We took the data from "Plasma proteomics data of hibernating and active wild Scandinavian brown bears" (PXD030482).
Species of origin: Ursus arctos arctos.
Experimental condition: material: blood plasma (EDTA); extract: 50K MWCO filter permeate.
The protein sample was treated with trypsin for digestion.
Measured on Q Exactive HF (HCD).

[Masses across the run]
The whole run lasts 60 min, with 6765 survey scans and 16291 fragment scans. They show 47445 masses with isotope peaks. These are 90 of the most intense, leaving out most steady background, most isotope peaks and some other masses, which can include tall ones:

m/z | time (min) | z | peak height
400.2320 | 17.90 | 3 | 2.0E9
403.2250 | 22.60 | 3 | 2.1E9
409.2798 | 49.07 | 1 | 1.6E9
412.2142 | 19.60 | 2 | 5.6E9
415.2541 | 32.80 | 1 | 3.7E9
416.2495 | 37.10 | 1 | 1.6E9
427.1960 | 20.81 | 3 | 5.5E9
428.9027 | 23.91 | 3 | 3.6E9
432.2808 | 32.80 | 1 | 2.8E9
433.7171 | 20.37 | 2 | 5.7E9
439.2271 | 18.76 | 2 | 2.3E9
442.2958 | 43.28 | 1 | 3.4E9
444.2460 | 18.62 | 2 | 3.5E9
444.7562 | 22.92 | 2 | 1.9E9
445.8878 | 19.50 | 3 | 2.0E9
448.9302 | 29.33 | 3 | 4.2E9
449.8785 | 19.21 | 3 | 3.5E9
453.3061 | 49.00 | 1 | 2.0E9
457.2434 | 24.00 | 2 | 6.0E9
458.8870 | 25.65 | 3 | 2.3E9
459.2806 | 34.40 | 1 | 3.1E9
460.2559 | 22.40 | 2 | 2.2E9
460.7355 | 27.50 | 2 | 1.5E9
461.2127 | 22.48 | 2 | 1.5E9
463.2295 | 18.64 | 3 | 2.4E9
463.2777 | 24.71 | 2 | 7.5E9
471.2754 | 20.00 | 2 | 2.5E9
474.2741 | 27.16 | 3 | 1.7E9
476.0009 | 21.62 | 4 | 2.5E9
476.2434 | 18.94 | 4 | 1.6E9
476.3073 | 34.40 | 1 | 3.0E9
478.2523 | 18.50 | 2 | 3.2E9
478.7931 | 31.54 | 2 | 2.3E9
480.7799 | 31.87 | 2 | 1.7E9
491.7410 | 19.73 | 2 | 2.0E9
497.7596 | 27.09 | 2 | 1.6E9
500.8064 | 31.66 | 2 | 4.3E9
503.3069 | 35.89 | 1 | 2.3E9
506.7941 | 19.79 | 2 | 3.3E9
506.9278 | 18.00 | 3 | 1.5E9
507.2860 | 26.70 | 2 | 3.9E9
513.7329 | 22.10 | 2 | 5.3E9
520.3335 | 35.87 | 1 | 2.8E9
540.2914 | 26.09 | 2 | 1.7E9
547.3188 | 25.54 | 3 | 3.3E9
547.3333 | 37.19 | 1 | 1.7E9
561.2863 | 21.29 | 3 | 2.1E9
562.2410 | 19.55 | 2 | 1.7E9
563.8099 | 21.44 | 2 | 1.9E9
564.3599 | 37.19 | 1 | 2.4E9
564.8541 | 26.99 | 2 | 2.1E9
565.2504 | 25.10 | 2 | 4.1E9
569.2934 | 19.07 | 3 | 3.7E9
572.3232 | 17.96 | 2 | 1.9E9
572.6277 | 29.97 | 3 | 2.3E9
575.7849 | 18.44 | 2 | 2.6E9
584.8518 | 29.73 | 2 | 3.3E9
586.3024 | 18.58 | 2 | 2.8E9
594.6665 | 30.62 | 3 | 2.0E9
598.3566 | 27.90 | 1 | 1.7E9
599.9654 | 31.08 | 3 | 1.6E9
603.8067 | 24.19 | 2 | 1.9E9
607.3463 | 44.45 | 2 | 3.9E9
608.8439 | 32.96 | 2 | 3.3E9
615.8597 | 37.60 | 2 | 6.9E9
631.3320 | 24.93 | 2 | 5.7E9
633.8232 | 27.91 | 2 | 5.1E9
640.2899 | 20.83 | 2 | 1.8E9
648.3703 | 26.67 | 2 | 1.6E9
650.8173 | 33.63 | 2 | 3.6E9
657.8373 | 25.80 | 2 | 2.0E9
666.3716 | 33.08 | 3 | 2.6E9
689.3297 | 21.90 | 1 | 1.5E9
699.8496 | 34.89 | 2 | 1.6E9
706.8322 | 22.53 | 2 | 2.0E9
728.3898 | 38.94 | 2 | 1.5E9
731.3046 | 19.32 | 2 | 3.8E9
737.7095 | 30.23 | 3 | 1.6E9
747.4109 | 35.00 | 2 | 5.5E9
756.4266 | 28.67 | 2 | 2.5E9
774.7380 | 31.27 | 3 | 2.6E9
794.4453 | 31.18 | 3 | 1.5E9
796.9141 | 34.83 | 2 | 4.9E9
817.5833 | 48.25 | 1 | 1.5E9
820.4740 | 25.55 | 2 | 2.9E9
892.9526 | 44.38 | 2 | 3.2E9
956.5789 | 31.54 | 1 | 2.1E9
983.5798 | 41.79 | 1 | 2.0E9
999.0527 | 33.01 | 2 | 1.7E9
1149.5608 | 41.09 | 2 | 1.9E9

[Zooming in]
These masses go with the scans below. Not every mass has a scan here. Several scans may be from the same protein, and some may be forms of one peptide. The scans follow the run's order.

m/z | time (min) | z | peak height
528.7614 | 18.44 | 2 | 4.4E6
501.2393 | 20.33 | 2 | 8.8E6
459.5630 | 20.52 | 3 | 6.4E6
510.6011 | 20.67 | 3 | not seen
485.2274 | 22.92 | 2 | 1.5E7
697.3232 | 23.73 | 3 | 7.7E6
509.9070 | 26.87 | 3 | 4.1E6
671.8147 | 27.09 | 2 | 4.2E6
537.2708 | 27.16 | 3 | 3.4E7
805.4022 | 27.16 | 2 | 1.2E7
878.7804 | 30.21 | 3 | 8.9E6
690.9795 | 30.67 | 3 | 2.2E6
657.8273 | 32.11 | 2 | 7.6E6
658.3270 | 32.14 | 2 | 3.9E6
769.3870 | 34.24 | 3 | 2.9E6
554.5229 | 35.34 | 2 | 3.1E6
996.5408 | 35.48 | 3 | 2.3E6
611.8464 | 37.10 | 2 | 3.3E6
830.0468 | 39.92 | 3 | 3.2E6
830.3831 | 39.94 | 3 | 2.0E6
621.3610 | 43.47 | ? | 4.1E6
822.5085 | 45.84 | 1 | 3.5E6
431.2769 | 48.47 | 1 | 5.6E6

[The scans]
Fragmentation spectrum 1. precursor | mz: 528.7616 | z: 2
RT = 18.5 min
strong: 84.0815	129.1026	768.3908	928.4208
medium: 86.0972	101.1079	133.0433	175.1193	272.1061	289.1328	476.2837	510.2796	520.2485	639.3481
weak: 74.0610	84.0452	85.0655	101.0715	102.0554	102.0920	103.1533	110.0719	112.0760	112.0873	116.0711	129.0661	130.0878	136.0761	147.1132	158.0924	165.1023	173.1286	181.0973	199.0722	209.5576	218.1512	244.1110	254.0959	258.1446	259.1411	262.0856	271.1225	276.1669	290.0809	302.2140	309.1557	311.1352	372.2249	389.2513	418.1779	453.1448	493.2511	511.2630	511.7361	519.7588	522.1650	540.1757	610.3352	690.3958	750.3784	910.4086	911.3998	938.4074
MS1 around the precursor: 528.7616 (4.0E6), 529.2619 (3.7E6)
Putative peptide: KC[+57.0215]EYSLTR
Est. probability: 99%
Source protein: Complement factor H (CFH, A0A452TEG7, Ursus maritimus)
Assignments: 74.0610 -> imm(T) | 84.0452 -> imm(E-H2O) | 84.0815 -> imm(K-NH3) | 86.0972 -> imm(L/I) | 101.1079 -> a1 | 102.0554 -> imm(E) | 112.0873 -> imm(R-NH3) | 133.0433 -> imm(C(cam)) | 136.0761 -> imm(Y) | 158.0924 -> y1-NH3 | 175.1193 -> y1 | 259.1411 -> y2-NH3 | 262.0856 -> internal C[+57.0215]E-CO | 271.1225 -> b2-H2O | 272.1061 -> b2-NH3 | 276.1669 -> y2 | 289.1328 -> b2 | 290.0809 -> internal C[+57.0215]E | 372.2249 -> y3-NH3 | 389.2513 -> y3 | 418.1779 -> b3 | 453.1448 -> internal C[+57.0215]EY | 476.2837 -> y4 | 519.7588 -> prec-H2O++ | 520.2485 -> prec-NH3++ | 540.1757 -> internal C[+57.0215]EYS | 639.3481 -> y5 | 750.3784 -> y6-H2O | 768.3908 -> y6 | 910.4086 -> y7-H2O | 911.3998 -> y7-NH3 | 928.4208 -> y7

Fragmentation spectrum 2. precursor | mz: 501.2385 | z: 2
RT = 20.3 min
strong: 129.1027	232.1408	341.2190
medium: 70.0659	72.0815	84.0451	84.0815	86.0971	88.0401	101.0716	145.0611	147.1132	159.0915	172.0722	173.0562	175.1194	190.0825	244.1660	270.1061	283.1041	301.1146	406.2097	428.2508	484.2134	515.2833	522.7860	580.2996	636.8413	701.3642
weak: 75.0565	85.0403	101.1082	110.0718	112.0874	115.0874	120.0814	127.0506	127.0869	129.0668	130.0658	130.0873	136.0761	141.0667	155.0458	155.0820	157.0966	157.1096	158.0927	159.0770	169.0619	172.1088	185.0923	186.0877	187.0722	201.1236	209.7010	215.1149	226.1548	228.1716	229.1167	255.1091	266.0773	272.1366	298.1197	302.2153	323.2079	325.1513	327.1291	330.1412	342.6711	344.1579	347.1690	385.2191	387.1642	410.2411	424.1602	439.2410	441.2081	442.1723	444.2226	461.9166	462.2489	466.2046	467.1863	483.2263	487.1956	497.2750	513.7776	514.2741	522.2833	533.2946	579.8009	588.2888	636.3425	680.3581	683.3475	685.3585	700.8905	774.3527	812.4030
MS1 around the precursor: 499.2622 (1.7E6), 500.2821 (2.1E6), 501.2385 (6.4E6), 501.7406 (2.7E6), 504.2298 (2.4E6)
Putative peptide: DGQWSSPPK
Est. probability: 99%
Source protein: Complement factor H (CFH, A0A452TEG7, Ursus maritimus)
Assignments: 70.0659 -> imm(P) | 84.0451 -> imm(Q-NH3) | 84.0815 -> imm(K-NH3) | 88.0401 -> a1 | 101.0716 -> imm(Q) | 101.1082 -> imm(K) | 129.1027 -> y1-H2O | 130.0873 -> y1-NH3 | 145.0611 -> a2 | 147.1132 -> y1 | 155.0458 -> b2-H2O | 159.0915 -> imm(W) | 173.0562 -> b2 | 226.1548 -> y2-H2O | 244.1660 -> y2 | 283.1041 -> b3-H2O | 301.1146 -> b3 | 323.2079 -> y3-H2O | 341.2190 -> y3 | 342.6711 -> y6-NH3++ | 406.2097 -> y7-H2O++ | 410.2411 -> y4-H2O | 428.2508 -> y4 | 487.1956 -> b4 | 497.2750 -> y5-H2O | 515.2833 -> y5 | 683.3475 -> y6-H2O | 701.3642 -> y6 | 812.4030 -> y7-NH3

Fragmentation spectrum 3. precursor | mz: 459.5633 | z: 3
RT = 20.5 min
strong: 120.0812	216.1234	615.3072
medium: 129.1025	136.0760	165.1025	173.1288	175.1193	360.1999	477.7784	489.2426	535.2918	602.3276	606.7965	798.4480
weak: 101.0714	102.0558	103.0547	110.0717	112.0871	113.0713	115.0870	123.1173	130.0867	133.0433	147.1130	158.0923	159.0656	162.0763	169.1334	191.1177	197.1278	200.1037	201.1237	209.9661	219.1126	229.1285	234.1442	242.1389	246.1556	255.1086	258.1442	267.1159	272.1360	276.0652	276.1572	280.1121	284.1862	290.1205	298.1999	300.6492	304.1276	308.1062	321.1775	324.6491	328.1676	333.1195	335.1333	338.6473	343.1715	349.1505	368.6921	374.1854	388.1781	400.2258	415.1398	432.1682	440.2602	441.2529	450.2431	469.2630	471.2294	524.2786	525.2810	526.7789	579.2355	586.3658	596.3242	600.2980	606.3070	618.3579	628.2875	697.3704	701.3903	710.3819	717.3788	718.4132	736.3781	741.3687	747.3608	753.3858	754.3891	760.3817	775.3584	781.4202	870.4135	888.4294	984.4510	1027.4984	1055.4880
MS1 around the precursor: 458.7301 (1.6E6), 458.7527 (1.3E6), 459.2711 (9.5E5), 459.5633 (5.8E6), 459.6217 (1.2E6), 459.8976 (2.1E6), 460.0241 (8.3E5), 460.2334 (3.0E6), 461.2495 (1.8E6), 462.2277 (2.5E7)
Putative peptide: FC[+57.0215]DRPVLENAR
Est. probability: 99%
Source protein: Complement factor H (CFH, A0A452TEG7, Ursus maritimus)
Assignments: 102.0558 -> imm(E) | 112.0871 -> imm(R-NH3) | 120.0812 -> imm(F) | 133.0433 -> imm(C(cam)) | 158.0923 -> y1-NH3 | 169.1334 -> internal PV-CO | 175.1193 -> y1 | 197.1278 -> internal PV | 229.1285 -> y2-NH3 | 246.1556 -> y2 | 272.1360 -> internal DR | 276.0652 -> internal C[+57.0215]D | 280.1121 -> a2 | 290.1205 -> b4++ | 308.1062 -> b2 | 338.6473 -> b5++ | 343.1715 -> y3-NH3 | 360.1999 -> y3 | 388.1781 -> b6++ | 432.1682 -> internal C[+57.0215]DR | 469.2630 -> y8-NH3++ | 471.2294 -> y4-H2O | 477.7784 -> y8++ | 489.2426 -> y4 | 526.7789 -> y9-NH3++ | 535.2918 -> y9++ | 579.2355 -> b4 | 602.3276 -> y5 | 606.3070 -> y10-H2O++ | 606.7965 -> y10-NH3++ | 615.3072 -> y10++ | 701.3903 -> y6 | 747.3608 -> a6 | 775.3584 -> b6 | 781.4202 -> y7-NH3 | 798.4480 -> y7

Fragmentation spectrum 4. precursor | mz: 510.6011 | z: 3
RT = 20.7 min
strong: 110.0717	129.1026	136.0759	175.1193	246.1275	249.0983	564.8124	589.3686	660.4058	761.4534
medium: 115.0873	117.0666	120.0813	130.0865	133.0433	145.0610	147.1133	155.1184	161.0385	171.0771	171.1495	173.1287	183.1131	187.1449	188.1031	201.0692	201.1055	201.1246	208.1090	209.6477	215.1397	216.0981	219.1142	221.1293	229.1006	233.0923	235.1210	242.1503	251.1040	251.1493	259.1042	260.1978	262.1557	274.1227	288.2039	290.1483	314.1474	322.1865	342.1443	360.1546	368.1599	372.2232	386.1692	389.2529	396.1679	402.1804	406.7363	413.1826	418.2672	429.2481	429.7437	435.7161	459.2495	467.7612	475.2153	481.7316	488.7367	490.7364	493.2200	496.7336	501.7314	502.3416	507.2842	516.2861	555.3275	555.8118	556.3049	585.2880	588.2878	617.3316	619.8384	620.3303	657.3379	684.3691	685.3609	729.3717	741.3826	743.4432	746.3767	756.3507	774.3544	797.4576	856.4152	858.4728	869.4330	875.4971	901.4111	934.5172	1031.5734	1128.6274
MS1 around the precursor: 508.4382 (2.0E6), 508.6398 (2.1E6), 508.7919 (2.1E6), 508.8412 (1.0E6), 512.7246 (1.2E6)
Putative peptide: C[+57.0215]LQPPHIEHGTIK
Est. probability: 99%
Source protein: Complement factor H (CFH, A0A452TEG7, Ursus maritimus)
Assignments: 110.0717 -> imm(H) | 129.1026 -> y1-H2O | 130.0865 -> y1-NH3 | 133.0433 -> a1 | 147.1133 -> y1 | 201.1246 -> y4-NH3++ | 246.1275 -> a2 | 260.1978 -> y2 | 274.1227 -> b2 | 402.1804 -> b3 | 418.2672 -> y4 | 459.2495 -> y8-NH3++ | 467.7612 -> y8++ | 507.2842 -> y9-H2O++ | 516.2861 -> y9++ | 555.3275 -> y5 | 555.8118 -> y10-H2O++ | 556.3049 -> y10-NH3++ | 564.8124 -> y10++ | 585.2880 -> b10++ | 619.8384 -> y11-H2O++ | 620.3303 -> y11-NH3++ | 684.3691 -> y6 | 797.4576 -> y7 | 934.5172 -> y8 | 1031.5734 -> y9 | 1128.6274 -> y10

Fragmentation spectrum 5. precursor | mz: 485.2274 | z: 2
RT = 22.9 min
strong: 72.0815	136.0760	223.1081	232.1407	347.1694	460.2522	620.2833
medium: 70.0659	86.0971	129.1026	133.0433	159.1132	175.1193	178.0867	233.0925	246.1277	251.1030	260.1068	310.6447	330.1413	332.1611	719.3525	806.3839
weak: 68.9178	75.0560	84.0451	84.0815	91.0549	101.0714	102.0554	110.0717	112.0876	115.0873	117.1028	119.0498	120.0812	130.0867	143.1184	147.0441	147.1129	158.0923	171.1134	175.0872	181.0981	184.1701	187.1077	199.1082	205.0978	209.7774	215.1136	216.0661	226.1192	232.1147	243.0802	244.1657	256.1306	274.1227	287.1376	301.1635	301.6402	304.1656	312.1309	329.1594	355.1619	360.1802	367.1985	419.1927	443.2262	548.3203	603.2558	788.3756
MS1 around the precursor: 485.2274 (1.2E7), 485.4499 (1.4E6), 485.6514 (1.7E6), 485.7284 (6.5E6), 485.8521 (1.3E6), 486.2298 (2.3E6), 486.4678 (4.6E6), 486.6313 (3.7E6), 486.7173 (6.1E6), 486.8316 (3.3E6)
Putative peptide: YSVC[+57.0215]IN[+0.9840]GR
Est. probability: 99%
Source protein: Complement factor H (CFH, A0A452TEG7, Ursus maritimus)
Assignments: 72.0815 -> imm(V) | 86.0971 -> imm(L/I) | 112.0876 -> imm(R-NH3) | 133.0433 -> imm(C(cam)) | 136.0760 -> imm(Y) | 158.0923 -> y1-NH3 | 159.1132 -> internal SV-CO | 175.1193 -> y1 | 187.1077 -> internal SV | 215.1136 -> y2-NH3 | 223.1081 -> a2 | 232.1407 -> y2 | 233.0925 -> b2-H2O | 246.1277 -> internal C[+57.0215]I-CO | 251.1030 -> b2 | 260.1068 -> internal VC[+57.0215] | 274.1227 -> internal C[+57.0215]I | 310.6447 -> y5++ | 329.1594 -> y3-H2O | 330.1413 -> y3-NH3 | 332.1611 -> b3-H2O | 347.1694 -> y3 | 360.1802 -> y6++ | 443.2262 -> y4-NH3 | 460.2522 -> y4 | 603.2558 -> y5-NH3 | 620.2833 -> y5 | 719.3525 -> y6 | 788.3756 -> y7-H2O | 806.3839 -> y7

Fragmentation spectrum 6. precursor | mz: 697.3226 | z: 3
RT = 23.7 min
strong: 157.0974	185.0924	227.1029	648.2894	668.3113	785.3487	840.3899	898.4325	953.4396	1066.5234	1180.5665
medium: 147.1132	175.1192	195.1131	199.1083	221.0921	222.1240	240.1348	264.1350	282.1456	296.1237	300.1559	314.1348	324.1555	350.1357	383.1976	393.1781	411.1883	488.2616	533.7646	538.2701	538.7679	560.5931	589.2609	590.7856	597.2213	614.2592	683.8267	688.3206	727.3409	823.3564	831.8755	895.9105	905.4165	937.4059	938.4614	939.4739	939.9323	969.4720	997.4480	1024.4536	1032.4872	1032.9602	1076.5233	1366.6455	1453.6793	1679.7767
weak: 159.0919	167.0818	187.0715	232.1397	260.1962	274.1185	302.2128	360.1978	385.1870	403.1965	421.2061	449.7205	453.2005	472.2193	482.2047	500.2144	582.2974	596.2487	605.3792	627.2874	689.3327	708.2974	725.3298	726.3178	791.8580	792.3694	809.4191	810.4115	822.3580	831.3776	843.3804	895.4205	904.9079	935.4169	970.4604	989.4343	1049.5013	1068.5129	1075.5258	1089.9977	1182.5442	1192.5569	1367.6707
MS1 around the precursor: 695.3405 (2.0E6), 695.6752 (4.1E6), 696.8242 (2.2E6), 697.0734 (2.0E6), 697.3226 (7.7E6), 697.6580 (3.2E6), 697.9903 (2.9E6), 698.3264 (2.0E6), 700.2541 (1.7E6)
Putative peptide: SPPEPESWNPALHC[+57.0215]QQGR
Est. probability: 99%
Source protein: Extracellular matrix protein 1 (ECM1, A0A384CHP2, Ursus maritimus)
Assignments: 157.0974 -> a2 | 159.0919 -> imm(W) | 167.0818 -> b2-H2O | 175.1192 -> y1 | 185.0924 -> b2 | 195.1131 -> internal PP | 199.1083 -> internal PE-CO | 227.1029 -> internal PE | 232.1397 -> y2 | 264.1350 -> b3-H2O | 274.1185 -> internal SW | 282.1456 -> b3 | 296.1237 -> internal PES-H2O | 314.1348 -> internal PES | 324.1555 -> internal PPE | 360.1978 -> y3 | 393.1781 -> y6++ | 411.1883 -> b4 | 421.2061 -> internal PPEP | 449.7205 -> y7++ | 453.2005 -> internal PEPE | 488.2616 -> y4 | 500.2144 -> internal PESW | 533.7646 -> y9++ | 590.7856 -> y10++ | 614.2592 -> internal PESWN | 648.2894 -> y5 | 668.3113 -> y17+++ | 683.8267 -> y11++ | 727.3409 -> y12++ | 785.3487 -> y6 | 791.8580 -> y13++ | 831.3776 -> y14-H2O++ | 831.8755 -> y14-NH3++ | 840.3899 -> y14++ | 895.9105 -> y15-H2O++ | 898.4325 -> y7 | 904.9079 -> y15++ | 905.4165 -> y15++ isotope | 953.4396 -> y16++ | 969.4720 -> y8 | 1049.5013 -> y9-NH3 | 1066.5234 -> y9 | 1180.5665 -> y10 | 1366.6455 -> y11 | 1453.6793 -> y12 | 1679.7767 -> y14

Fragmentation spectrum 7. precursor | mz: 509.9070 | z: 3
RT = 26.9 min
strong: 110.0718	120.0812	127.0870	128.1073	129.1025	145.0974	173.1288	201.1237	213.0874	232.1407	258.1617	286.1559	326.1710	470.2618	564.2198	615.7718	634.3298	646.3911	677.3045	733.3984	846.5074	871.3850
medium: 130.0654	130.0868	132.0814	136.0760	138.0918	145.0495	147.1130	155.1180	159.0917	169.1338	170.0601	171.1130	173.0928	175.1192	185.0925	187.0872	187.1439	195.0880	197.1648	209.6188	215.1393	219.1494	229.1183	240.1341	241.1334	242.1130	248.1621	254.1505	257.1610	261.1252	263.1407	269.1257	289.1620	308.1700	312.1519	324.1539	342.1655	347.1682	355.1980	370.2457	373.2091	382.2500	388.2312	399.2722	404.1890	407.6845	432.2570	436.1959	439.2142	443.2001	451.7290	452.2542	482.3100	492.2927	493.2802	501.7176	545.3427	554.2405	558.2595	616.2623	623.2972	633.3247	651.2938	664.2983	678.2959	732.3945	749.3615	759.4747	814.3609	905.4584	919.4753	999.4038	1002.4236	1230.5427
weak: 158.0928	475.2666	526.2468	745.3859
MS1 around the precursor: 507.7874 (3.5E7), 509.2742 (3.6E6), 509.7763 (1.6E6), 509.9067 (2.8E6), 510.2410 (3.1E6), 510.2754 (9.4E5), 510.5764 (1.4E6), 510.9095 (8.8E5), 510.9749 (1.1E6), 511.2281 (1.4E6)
Putative peptide: VTPDLMGHLC[+57.0215]GN[+0.9840]GR
Est. probability: 99%
Source protein: Extracellular matrix protein 1 (ECM1, A0A384CHP2, Ursus maritimus)
Assignments: 110.0718 -> imm(H) | 158.0928 -> y1-NH3 | 173.1288 -> a2 | 175.1192 -> y1 | 201.1237 -> b2 | 232.1407 -> y2 | 308.1700 -> internal GHL | 326.1710 -> internal PDL | 347.1682 -> y3 | 404.1890 -> y4 | 407.6845 -> y7++ | 436.1959 -> y8++ | 439.2142 -> internal LMGH | 443.2001 -> y12+++ | 501.7176 -> y9++ | 558.2595 -> y10++ | 564.2198 -> y5 | 615.7718 -> y11++ | 651.2938 -> internal PDLMGH | 664.2983 -> y12++ | 677.3045 -> y6 | 814.3609 -> y7 | 871.3850 -> y8 | 1002.4236 -> y9 | 1230.5427 -> y11

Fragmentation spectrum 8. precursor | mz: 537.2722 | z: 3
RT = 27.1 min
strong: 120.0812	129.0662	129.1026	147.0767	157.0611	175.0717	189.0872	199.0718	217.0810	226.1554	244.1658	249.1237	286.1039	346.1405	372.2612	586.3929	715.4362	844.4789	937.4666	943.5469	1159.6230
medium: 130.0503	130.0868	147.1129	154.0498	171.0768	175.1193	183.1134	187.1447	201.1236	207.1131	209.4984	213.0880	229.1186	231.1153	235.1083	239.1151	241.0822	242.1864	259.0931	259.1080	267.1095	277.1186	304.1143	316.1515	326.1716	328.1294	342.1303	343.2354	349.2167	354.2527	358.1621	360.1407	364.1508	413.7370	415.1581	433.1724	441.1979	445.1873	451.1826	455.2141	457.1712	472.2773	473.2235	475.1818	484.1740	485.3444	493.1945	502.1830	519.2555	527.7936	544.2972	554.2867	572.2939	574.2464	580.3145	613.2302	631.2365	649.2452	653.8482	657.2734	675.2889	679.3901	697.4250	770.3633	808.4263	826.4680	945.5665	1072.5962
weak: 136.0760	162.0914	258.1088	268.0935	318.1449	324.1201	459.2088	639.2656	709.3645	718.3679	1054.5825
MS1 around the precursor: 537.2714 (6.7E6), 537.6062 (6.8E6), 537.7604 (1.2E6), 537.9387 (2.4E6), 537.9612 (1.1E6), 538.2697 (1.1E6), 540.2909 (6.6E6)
Putative peptide: SSEFSEVEETLKPK
Est. probability: 99%
Source protein: Complement factor H (CFH, A0A452TEG7, Ursus maritimus)
Assignments: 120.0812 -> imm(F) | 129.1026 -> y1-H2O | 130.0868 -> y1-NH3 | 147.0767 -> a2 | 147.1129 -> y1 | 157.0611 -> b2-H2O | 175.0717 -> b2 | 189.0872 -> internal SE-CO | 199.0718 -> internal SE-H2O | 201.1236 -> internal EV-CO | 207.1131 -> internal FS-CO | 217.0810 -> internal SE | 226.1554 -> y2-H2O | 229.1186 -> internal EV | 235.1083 -> internal FS | 241.0822 -> internal EE-H2O | 242.1864 -> internal LK | 244.1658 -> y2 | 249.1237 -> internal EF-CO | 259.0931 -> internal EE | 259.1080 -> internal EF-H2O | 277.1186 -> internal EF | 286.1039 -> b3-H2O | 304.1143 -> b3 | 316.1515 -> internal SEV | 342.1303 -> internal EET-H2O | 343.2354 -> internal TLK | 346.1405 -> internal SEF-H2O | 349.2167 -> y6-H2O++ | 354.2527 -> y3-H2O | 358.1621 -> internal EVE | 360.1407 -> internal EET | 364.1508 -> internal SEF | 372.2612 -> y3 | 413.7370 -> y7-H2O++ | 433.1724 -> b4-H2O | 451.1826 -> b4 | 459.2088 -> internal VEET | 472.2773 -> y8++ | 473.2235 -> internal EETL | 485.3444 -> y4 | 493.1945 -> internal EFSE | 527.7936 -> y9-H2O++ | 580.3145 -> y10++ | 586.3929 -> y5 | 649.2452 -> b6-H2O | 653.8482 -> y11++ | 697.4250 -> y6-H2O | 709.3645 -> y12-H2O++ | 715.4362 -> y6 | 718.3679 -> y12++ | 826.4680 -> y7-H2O | 844.4789 -> y7 | 943.5469 -> y8 | 1054.5825 -> y9-H2O | 1072.5962 -> y9 | 1159.6230 -> y10

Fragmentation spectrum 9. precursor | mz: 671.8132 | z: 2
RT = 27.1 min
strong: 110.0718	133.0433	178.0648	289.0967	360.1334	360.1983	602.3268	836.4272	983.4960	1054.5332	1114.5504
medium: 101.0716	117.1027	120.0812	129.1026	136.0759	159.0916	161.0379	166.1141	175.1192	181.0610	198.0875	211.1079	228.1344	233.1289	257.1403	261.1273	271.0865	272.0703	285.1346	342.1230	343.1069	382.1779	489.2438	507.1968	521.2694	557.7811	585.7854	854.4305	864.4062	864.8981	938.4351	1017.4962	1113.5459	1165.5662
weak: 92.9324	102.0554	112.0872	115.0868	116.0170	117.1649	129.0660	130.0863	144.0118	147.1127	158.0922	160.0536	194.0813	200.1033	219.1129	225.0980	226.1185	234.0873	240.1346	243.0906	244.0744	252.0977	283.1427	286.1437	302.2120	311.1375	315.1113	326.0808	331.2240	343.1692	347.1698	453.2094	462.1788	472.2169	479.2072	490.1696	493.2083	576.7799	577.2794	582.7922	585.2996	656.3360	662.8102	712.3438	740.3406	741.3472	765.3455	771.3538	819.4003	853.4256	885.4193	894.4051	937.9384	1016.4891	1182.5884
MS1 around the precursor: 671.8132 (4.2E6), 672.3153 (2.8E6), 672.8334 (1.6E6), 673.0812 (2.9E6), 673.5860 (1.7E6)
Putative peptide: C[+57.0215]QAFYALEGQR
Est. probability: 99%
Source protein: Complement factor H (CFH, A0A452TEG7, Ursus maritimus)
Assignments: 101.0716 -> imm(Q) | 102.0554 -> imm(E) | 112.0872 -> imm(R-NH3) | 120.0812 -> imm(F) | 133.0433 -> a1 | 136.0759 -> imm(Y) | 158.0922 -> y1-NH3 | 175.1192 -> y1 | 200.1033 -> internal QA | 219.1129 -> internal AF | 271.0865 -> b2-H2O | 272.0703 -> b2-NH3 | 283.1427 -> internal FY-CO | 289.0967 -> b2 | 311.1375 -> internal FY | 342.1230 -> b3-H2O | 343.1069 -> b3-NH3 | 343.1692 -> y3-NH3 | 347.1698 -> internal QAF | 360.1334 -> b3 | 360.1983 -> y3 | 382.1779 -> internal AFY | 472.2169 -> y4-NH3 | 489.2438 -> y4 | 582.7922 -> y10-H2O++ | 585.2996 -> y5-NH3 | 602.3268 -> y5 | 656.3360 -> y6-NH3 | 662.8102 -> prec-H2O++ | 819.4003 -> y7-NH3 | 836.4272 -> y7 | 983.4960 -> y8 | 1054.5332 -> y9 | 1165.5662 -> y10-NH3 | 1182.5884 -> y10

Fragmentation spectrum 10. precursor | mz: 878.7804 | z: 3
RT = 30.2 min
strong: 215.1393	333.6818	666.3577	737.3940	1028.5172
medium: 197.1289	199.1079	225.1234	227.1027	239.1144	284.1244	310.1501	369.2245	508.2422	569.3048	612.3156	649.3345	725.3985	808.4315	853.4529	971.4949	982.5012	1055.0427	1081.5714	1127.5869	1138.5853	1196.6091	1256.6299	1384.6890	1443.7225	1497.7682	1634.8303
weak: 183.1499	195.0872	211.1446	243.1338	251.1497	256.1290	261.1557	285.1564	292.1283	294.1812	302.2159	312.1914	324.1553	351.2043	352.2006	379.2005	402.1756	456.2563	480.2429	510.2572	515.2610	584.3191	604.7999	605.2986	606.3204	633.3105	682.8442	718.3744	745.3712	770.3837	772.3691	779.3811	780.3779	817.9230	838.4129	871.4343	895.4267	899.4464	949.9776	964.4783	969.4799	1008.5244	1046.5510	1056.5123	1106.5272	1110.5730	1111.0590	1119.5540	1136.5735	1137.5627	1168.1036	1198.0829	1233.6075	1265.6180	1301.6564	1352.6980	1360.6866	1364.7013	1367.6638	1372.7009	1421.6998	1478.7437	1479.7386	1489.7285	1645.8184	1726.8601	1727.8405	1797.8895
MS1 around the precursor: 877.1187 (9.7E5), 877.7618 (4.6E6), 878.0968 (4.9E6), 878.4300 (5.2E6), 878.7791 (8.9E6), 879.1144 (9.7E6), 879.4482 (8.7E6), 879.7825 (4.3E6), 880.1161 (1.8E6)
Putative peptide: ELGPEPLTYHIQEVGYAAPP[+15.9949]SPPR
Est. probability: 90%
Source protein: Extracellular matrix protein 1 (ECM1, A0A384CHP2, Ursus maritimus)
Assignments: 183.1499 -> internal PL-CO | 199.1079 -> internal PE-CO | 211.1446 -> internal PL | 215.1393 -> a2 | 225.1234 -> b2-H2O | 227.1027 -> internal PE | 243.1338 -> b2 | 251.1497 -> internal HI | 284.1244 -> internal GPE | 285.1564 -> y5++ | 292.1283 -> internal GYA | 294.1812 -> internal PLT-H2O | 312.1914 -> internal PLT | 324.1553 -> internal PEP | 333.6818 -> y6++ | 352.2006 -> y3-NH3 | 369.2245 -> y3 | 379.2005 -> b4-H2O | 402.1756 -> internal TYH | 456.2563 -> y4 | 508.2422 -> b5-H2O | 515.2610 -> internal LTYH | 569.3048 -> y5 | 605.2986 -> b6-H2O | 612.3156 -> internal PLTYH | 649.3345 -> y6-NH3 | 666.3577 -> y6 | 718.3744 -> b7-H2O | 725.3985 -> internal PLTYHI | 737.3940 -> y7 | 745.3712 -> b13-H2O++ | 808.4315 -> y8 | 817.9230 -> y15++ | 899.4464 -> y16++ | 949.9776 -> y17++ | 971.4949 -> y9 | 1028.5172 -> y10 | 1055.0427 -> y19++ | 1111.0590 -> y20-NH3++ | 1119.5540 -> y20++ | 1127.5869 -> y11 | 1137.5627 -> b10 | 1196.6091 -> y22++ | 1256.6299 -> y12 | 1360.6866 -> b12-H2O | 1367.6638 -> y13-NH3 | 1384.6890 -> y13 | 1489.7285 -> b13-H2O | 1497.7682 -> y14 | 1634.8303 -> y15 | 1645.8184 -> b15-H2O | 1797.8895 -> y16

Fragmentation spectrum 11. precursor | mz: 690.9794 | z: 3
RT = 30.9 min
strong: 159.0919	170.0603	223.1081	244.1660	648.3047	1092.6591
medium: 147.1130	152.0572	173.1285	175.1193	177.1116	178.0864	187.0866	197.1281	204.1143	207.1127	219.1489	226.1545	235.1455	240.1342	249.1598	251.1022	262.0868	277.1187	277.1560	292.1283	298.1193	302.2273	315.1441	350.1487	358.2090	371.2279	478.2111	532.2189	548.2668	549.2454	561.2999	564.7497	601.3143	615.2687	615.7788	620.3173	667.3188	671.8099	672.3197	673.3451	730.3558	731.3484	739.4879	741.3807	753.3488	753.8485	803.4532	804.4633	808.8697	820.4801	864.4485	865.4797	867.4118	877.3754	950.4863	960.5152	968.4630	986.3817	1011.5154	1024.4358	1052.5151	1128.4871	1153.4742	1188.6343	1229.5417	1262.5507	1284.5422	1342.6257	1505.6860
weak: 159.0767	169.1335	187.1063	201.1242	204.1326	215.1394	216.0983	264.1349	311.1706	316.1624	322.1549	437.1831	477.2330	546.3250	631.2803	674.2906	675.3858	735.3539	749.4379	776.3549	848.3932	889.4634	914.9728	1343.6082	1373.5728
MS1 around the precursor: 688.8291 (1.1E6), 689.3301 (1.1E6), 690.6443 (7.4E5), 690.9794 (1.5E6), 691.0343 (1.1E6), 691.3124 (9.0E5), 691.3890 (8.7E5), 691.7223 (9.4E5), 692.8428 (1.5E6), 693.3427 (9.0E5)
Putative peptide: SYWQYITC[+57.0215]THEGWNPK picked at isotope +1
Est. probability: 99%
Source protein: Complement factor H (CFH, A0A452TEG7, Ursus maritimus)
Assignments: 147.1130 -> y1 | 159.0919 -> imm(W) | 223.1081 -> a2 | 226.1545 -> y2-H2O | 244.1660 -> y2 | 251.1022 -> b2 | 264.1349 -> y4-NH3++ | 358.2090 -> y3 | 437.1831 -> b3 | 478.2111 -> internal YWQ | 564.7497 -> y9++ | 601.3143 -> y5 | 615.2687 -> y10++ | 671.8099 -> y11++ | 730.3558 -> y6 | 753.3488 -> y12++ | 753.8485 -> y12++ isotope | 808.8697 -> y13-NH3++ | 867.4118 -> y7 | 968.4630 -> y8 | 1128.4871 -> y9 | 1229.5417 -> y10 | 1342.6257 -> y11 | 1505.6860 -> y12

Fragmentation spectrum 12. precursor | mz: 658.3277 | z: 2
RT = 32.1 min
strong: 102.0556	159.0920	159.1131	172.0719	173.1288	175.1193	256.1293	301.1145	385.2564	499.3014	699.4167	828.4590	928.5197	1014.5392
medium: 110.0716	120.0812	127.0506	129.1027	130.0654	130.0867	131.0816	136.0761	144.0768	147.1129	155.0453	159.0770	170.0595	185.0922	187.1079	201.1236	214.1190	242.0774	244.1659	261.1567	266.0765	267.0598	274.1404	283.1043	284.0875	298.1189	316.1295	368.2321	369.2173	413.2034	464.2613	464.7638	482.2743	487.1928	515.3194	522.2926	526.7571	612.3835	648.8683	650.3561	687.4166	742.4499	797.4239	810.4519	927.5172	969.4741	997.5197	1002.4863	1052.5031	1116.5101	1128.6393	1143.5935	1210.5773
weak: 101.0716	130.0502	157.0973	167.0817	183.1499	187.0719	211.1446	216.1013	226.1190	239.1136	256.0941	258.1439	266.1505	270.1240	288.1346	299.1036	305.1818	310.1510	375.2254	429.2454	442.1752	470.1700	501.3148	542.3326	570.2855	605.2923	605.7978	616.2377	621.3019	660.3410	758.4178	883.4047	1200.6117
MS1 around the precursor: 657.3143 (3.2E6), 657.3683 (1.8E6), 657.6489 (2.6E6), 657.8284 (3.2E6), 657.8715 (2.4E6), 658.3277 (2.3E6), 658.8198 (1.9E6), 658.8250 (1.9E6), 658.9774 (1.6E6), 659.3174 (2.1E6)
Putative peptide: NGEWESLNPLR picked at isotope +1
Est. probability: 99%
Source protein: Complement factor H (CFH, A0A452TEG7, Ursus maritimus)
Assignments: 102.0556 -> imm(E) | 144.0768 -> a2 | 155.0453 -> b2-NH3 | 159.0770 -> internal GE-CO | 159.0920 -> imm(W) | 172.0719 -> b2 | 173.1288 -> internal SL-CO | 175.1193 -> y1 | 183.1499 -> internal PL-CO | 187.0719 -> internal GE | 201.1236 -> internal SL | 211.1446 -> internal PL | 283.1043 -> b3-H2O | 284.0875 -> b3-NH3 | 288.1346 -> internal EW-CO | 298.1189 -> internal EW-H2O | 301.1145 -> b3 | 316.1295 -> internal EW | 368.2321 -> y3-NH3 | 385.2564 -> y3 | 470.1700 -> b4-NH3 | 482.2743 -> y4-NH3 | 487.1928 -> b4 | 499.3014 -> y4 | 612.3835 -> y5 | 616.2377 -> b5 | 699.4167 -> y6 | 810.4519 -> y7-H2O | 828.4590 -> y7 | 997.5197 -> y8-NH3 | 1014.5392 -> y8 | 1200.6117 -> y10

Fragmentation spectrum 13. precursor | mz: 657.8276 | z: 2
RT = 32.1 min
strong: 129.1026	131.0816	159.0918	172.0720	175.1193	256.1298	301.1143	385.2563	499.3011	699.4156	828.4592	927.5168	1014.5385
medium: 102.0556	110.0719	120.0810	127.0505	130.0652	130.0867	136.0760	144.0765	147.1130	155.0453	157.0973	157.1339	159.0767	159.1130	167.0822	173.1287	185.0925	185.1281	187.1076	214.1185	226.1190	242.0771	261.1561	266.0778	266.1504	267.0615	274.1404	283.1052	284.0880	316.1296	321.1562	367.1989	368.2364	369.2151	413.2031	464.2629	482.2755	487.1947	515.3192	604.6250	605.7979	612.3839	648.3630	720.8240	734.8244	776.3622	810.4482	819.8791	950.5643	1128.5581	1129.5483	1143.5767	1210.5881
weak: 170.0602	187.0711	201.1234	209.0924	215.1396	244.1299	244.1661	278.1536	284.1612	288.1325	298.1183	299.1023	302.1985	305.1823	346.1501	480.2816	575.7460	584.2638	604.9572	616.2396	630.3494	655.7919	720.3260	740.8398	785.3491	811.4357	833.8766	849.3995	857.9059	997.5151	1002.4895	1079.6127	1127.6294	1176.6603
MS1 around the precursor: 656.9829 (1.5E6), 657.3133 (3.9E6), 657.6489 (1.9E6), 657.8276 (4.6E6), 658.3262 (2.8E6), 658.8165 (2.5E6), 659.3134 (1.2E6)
Putative peptide: NGEWESLNPLR
Est. probability: 99%
Source protein: Complement factor H (CFH, A0A452TEG7, Ursus maritimus)
Assignments: 102.0556 -> imm(E) | 144.0765 -> a2 | 155.0453 -> b2-NH3 | 159.0767 -> internal GE-CO | 159.0918 -> imm(W) | 172.0720 -> b2 | 173.1287 -> internal SL-CO | 175.1193 -> y1 | 187.0711 -> internal GE | 201.1234 -> internal SL | 283.1052 -> b3-H2O | 284.0880 -> b3-NH3 | 288.1325 -> internal EW-CO | 298.1183 -> internal EW-H2O | 301.1143 -> b3 | 316.1296 -> internal EW | 385.2563 -> y3 | 482.2755 -> y4-NH3 | 487.1947 -> b4 | 499.3011 -> y4 | 612.3839 -> y5 | 616.2396 -> b5 | 699.4156 -> y6 | 810.4482 -> y7-H2O | 811.4357 -> y7-NH3 | 828.4592 -> y7 | 997.5151 -> y8-NH3 | 1014.5385 -> y8 | 1143.5767 -> y9
Further peaks fit a co-eluting peptide: SVSLPSLDPISAK (2+, m/z 657.37): 147.1130 -> y1 | 187.1076 -> b2 | 274.1404 -> b3 | 305.1823 -> y3 | 515.3192 -> y5 | 630.3494 -> y6 | 927.5168 -> y9 | 1127.6294 -> y11

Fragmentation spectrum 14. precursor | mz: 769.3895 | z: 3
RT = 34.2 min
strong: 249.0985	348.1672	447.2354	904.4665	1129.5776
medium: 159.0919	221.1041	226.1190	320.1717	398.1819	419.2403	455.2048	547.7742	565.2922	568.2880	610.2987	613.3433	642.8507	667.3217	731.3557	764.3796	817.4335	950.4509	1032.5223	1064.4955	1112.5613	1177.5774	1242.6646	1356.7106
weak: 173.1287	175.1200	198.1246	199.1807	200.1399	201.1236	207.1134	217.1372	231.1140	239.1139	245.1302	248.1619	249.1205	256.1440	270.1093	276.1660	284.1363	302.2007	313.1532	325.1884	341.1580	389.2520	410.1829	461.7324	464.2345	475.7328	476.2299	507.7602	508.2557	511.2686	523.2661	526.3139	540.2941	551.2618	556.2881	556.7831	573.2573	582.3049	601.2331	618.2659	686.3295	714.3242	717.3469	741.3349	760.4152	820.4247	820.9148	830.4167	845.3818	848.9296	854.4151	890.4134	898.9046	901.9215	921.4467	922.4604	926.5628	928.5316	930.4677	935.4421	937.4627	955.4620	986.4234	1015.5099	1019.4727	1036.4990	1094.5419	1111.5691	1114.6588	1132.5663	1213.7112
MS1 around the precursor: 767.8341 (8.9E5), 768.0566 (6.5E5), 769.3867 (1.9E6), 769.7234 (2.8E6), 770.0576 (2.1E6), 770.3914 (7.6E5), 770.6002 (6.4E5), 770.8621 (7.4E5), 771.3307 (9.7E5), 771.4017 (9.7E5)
Putative peptide: [-17.0265]-QHVVYGPWNLPQSGFSHLTR
Est. probability: 99%
Source protein: Extracellular matrix protein 1 (ECM1, A0A384CHP2, Ursus maritimus)
Assignments: 159.0919 -> imm(W) | 175.1200 -> y1 | 198.1246 -> internal PQ-CO | 221.1041 -> a2 | 226.1190 -> internal PQ | 249.0985 -> b2 | 276.1660 -> y2 | 313.1532 -> internal PQS | 320.1717 -> a3 | 325.1884 -> internal NLP | 348.1672 -> b3 | 389.2520 -> y3 | 398.1819 -> internal PWN | 419.2403 -> a4 | 447.2354 -> b4 | 455.2048 -> internal GPWN | 475.7328 -> b8++ | 507.7602 -> y9-H2O++ | 508.2557 -> y9-NH3++ | 511.2686 -> internal PWNL | 526.3139 -> y4 | 556.2881 -> y10-H2O++ | 556.7831 -> y10-NH3++ | 565.2922 -> y10++ | 582.3049 -> a5 | 610.2987 -> b5 | 613.3433 -> y5 | 667.3217 -> b6 | 760.4152 -> y6 | 764.3796 -> b7 | 817.4335 -> y7 | 820.4247 -> y14++ | 848.9296 -> y15++ | 904.4665 -> y8 | 921.4467 -> y16-H2O++ | 922.4604 -> a8 | 930.4677 -> y16++ | 950.4509 -> b8 | 1015.5099 -> y9-NH3 | 1032.5223 -> y9 | 1036.4990 -> a9 | 1064.4955 -> b9 | 1111.5691 -> y10-H2O | 1112.5613 -> y10-NH3 | 1129.5776 -> y10 | 1177.5774 -> b10 | 1242.6646 -> y11 | 1356.7106 -> y12

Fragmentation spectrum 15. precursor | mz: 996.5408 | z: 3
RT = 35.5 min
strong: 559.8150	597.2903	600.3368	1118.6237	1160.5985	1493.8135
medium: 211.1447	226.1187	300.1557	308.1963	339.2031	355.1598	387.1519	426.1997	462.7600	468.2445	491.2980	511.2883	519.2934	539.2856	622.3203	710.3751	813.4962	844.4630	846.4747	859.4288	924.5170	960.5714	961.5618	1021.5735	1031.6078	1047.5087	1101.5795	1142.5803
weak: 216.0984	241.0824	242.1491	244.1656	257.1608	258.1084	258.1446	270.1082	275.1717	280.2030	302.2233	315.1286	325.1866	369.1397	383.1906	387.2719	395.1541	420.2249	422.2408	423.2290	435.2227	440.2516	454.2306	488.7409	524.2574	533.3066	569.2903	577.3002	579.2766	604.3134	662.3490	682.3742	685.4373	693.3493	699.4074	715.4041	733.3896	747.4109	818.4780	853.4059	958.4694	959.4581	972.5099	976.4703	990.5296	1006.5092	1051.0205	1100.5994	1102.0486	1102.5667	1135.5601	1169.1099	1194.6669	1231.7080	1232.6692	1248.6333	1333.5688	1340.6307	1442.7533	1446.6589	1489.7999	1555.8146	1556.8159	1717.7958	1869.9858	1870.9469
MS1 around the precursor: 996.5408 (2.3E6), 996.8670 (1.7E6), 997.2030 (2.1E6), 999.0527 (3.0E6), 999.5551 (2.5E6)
Putative peptide: QADPPLPQEAIPLQEELPPPQVPVEQK
Est. probability: 90%
Source protein: Extracellular matrix protein 1 (ECM1, A0A384CHP2, Ursus maritimus)
Assignments: 211.1447 -> internal PL | 226.1187 -> internal PQ | 242.1491 -> internal LQ | 257.1608 -> y2-H2O | 258.1084 -> internal QE | 258.1446 -> y2-NH3 | 275.1717 -> y2 | 308.1963 -> internal PPL | 315.1286 -> b3 | 325.1866 -> internal PQV | 339.2031 -> internal LPQ | 355.1598 -> internal PQE | 369.1397 -> internal QEE-H2O | 387.1519 -> internal QEE | 395.1541 -> b4-NH3 | 420.2249 -> internal PPPQ | 422.2408 -> internal PPQV | 426.1997 -> internal PQEA | 454.2306 -> internal PVEQ | 462.7600 -> y8++ | 468.2445 -> internal LPQE | 511.2883 -> y9++ | 519.2934 -> internal PPPQV | 533.3066 -> internal PPLPQ | 539.2856 -> internal PQEAI | 559.8150 -> y10++ | 597.2903 -> internal PLQEE | 600.3368 -> y5 | 604.3134 -> b6-H2O | 622.3203 -> b6 | 662.3490 -> internal PPLPQE | 682.3742 -> y6-NH3 | 699.4074 -> y6 | 710.3751 -> internal PLQEEL | 924.5170 -> y8 | 958.4694 -> b9-H2O | 959.4581 -> b9-NH3 | 976.4703 -> b9 | 990.5296 -> prec-H2O+++ | 1021.5735 -> y9 | 1047.5087 -> b10 | 1118.6237 -> y10 | 1142.5803 -> b11-H2O | 1160.5985 -> b11 | 1231.7080 -> y11 | 1489.7999 -> y13

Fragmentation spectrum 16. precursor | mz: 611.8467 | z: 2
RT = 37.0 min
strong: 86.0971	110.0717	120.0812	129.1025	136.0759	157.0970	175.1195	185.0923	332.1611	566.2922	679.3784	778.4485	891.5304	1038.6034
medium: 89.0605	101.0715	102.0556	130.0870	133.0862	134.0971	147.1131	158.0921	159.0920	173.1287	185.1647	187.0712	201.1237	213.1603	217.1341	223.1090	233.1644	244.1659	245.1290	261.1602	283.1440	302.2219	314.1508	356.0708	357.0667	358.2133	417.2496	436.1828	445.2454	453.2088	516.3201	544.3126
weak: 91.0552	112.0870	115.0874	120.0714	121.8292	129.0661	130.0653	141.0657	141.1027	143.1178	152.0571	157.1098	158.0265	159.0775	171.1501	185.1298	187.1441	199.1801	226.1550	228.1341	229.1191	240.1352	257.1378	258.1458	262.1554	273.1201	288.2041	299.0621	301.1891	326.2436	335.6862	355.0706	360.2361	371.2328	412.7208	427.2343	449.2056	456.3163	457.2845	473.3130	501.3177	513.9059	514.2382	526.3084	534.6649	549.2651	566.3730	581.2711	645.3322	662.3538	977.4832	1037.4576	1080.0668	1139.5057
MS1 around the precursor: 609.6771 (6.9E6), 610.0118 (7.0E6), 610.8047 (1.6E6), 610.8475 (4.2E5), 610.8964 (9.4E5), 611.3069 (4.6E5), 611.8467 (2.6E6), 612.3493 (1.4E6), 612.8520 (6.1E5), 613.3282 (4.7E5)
Putative peptide: unknown

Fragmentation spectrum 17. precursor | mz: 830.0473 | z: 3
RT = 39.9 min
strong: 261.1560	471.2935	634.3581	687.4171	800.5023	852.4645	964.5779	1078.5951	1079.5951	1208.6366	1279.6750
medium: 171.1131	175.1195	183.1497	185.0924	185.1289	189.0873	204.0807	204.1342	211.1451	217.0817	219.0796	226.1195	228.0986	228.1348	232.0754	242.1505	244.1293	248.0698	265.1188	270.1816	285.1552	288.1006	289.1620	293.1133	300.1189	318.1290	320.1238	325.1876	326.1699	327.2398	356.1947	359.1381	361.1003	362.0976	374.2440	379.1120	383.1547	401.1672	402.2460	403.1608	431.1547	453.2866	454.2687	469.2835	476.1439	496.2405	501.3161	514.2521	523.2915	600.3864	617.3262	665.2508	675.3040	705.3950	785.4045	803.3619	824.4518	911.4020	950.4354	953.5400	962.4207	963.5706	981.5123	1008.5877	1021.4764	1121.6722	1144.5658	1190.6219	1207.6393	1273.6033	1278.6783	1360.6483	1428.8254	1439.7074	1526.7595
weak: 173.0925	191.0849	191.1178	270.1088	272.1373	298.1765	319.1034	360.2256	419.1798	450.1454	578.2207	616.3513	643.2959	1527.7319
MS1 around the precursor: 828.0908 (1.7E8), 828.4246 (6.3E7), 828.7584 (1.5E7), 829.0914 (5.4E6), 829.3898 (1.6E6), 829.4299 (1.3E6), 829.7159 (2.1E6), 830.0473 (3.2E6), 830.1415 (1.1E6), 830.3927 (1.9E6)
Putative peptide: SETTIEN[+0.9840]GFFSEYEFAYPLNK picked at isotope +1
Est. probability: 90%
Source protein: Complement factor H (CFH, A0A452TEG7, Ursus maritimus)
Assignments: 189.0873 -> a2 | 217.0817 -> b2 | 244.1293 -> y2-NH3 | 261.1560 -> y2 | 300.1189 -> b3-H2O | 318.1290 -> b3 | 320.1238 -> internal N[+0.9840]GF | 325.1876 -> internal PLN | 374.2440 -> y3 | 401.1672 -> b4-H2O | 419.1798 -> b4 | 453.2866 -> y4-H2O | 454.2687 -> y4-NH3 | 471.2935 -> y4 | 514.2521 -> b5-H2O | 617.3262 -> y5-NH3 | 634.3581 -> y5 | 643.2959 -> b6-H2O | 705.3950 -> y6 | 852.4645 -> y7 | 962.4207 -> b9-H2O | 981.5123 -> y8 | 1144.5658 -> y9 | 1273.6033 -> y10 | 1360.6483 -> y11

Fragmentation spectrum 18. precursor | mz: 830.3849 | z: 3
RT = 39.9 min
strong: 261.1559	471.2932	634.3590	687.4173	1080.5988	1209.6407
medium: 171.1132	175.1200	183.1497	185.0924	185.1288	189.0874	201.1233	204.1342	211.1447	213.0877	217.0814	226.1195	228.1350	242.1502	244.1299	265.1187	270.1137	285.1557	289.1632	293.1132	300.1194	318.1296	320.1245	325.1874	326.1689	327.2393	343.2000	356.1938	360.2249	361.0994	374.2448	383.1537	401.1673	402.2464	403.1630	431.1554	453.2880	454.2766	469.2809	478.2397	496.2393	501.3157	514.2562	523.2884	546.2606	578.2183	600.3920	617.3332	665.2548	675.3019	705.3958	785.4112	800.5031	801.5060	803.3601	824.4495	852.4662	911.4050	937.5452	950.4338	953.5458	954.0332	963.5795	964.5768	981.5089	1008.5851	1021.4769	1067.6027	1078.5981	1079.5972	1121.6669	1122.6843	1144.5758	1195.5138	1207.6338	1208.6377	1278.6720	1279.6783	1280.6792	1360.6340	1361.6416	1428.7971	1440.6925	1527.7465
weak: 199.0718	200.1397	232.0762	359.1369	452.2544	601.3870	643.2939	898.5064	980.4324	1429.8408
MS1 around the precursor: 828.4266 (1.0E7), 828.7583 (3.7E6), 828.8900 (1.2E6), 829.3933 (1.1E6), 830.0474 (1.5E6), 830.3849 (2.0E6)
Putative peptide: SETTIEN[+0.9840]GFFSEYEFAYPLNK picked at isotope +2
Est. probability: 90%
Source protein: Complement factor H (CFH, A0A452TEG7, Ursus maritimus)
Assignments: 189.0874 -> a2 | 199.0718 -> b2-H2O | 217.0814 -> b2 | 244.1299 -> y2-NH3 | 261.1559 -> y2 | 300.1194 -> b3-H2O | 318.1296 -> b3 | 320.1245 -> internal N[+0.9840]GF | 325.1874 -> internal PLN | 374.2448 -> y3 | 401.1673 -> b4-H2O | 471.2932 -> y4 | 514.2562 -> b5-H2O | 617.3332 -> y5-NH3 | 634.3590 -> y5 | 643.2939 -> b6-H2O | 705.3958 -> y6 | 852.4662 -> y7 | 980.4324 -> b9 | 981.5089 -> y8 | 1144.5758 -> y9 | 1360.6340 -> y11 | 1361.6416 -> y11 isotope

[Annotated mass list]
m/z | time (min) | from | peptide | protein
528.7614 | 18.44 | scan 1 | KC[+57.0215]EYSLTR | CFH
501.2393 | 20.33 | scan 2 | DGQWSSPPK | CFH
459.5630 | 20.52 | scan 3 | FC[+57.0215]DRPVLENAR | CFH
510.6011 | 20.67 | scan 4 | C[+57.0215]LQPPHIEHGTIK | CFH
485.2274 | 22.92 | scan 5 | YSVC[+57.0215]IN[+0.9840]GR | CFH
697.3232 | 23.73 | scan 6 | SPPEPESWNPALHC[+57.0215]QQGR | ECM1
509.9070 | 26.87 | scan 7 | VTPDLMGHLC[+57.0215]GN[+0.9840]GR | ECM1
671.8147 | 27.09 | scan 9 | C[+57.0215]QAFYALEGQR | CFH
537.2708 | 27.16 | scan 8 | SSEFSEVEETLKPK | CFH
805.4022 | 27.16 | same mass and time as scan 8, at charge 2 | SSEFSEVEETLKPK | CFH
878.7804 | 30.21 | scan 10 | ELGPEPLTYHIQEVGYAAPP[+15.9949]SPPR | ECM1
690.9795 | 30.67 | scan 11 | SYWQYITC[+57.0215]THEGWNPK picked at isotope +1 | CFH
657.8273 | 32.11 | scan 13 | NGEWESLNPLR | CFH
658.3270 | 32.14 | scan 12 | NGEWESLNPLR picked at isotope +1 | CFH
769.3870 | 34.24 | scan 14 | [-17.0265]-QHVVYGPWNLPQSGFSHLTR | ECM1
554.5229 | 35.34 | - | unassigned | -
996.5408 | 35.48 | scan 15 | QADPPLPQEAIPLQEELPPPQVPVEQK | ECM1
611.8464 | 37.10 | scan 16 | unassigned | -
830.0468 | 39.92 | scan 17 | SETTIEN[+0.9840]GFFSEYEFAYPLNK picked at isotope +1 | CFH
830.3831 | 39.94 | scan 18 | SETTIEN[+0.9840]GFFSEYEFAYPLNK picked at isotope +2 | CFH
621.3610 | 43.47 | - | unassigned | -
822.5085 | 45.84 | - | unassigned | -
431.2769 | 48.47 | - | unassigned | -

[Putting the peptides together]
- Scans 1, 2, 3, 4, 5, 8, 9, 11, 12, 13, 17 and 18: 10 peptides of Complement factor H (CFH, A0A452TEG7, Ursus maritimus). These scans cover residues 55-65, 354-369, 438-458, 495-505, 739-746, 775-782, 856-882, 1047-1057 and 1063-1071 of its 1138 residues.
- Scans 6, 7, 10, 14 and 15: 5 peptides of Extracellular matrix protein 1 (ECM1, A0A384CHP2, Ursus maritimus). These scans cover residues 32-55, 105-131, 140-157, 188-207 and 419-432 of its 542 residues.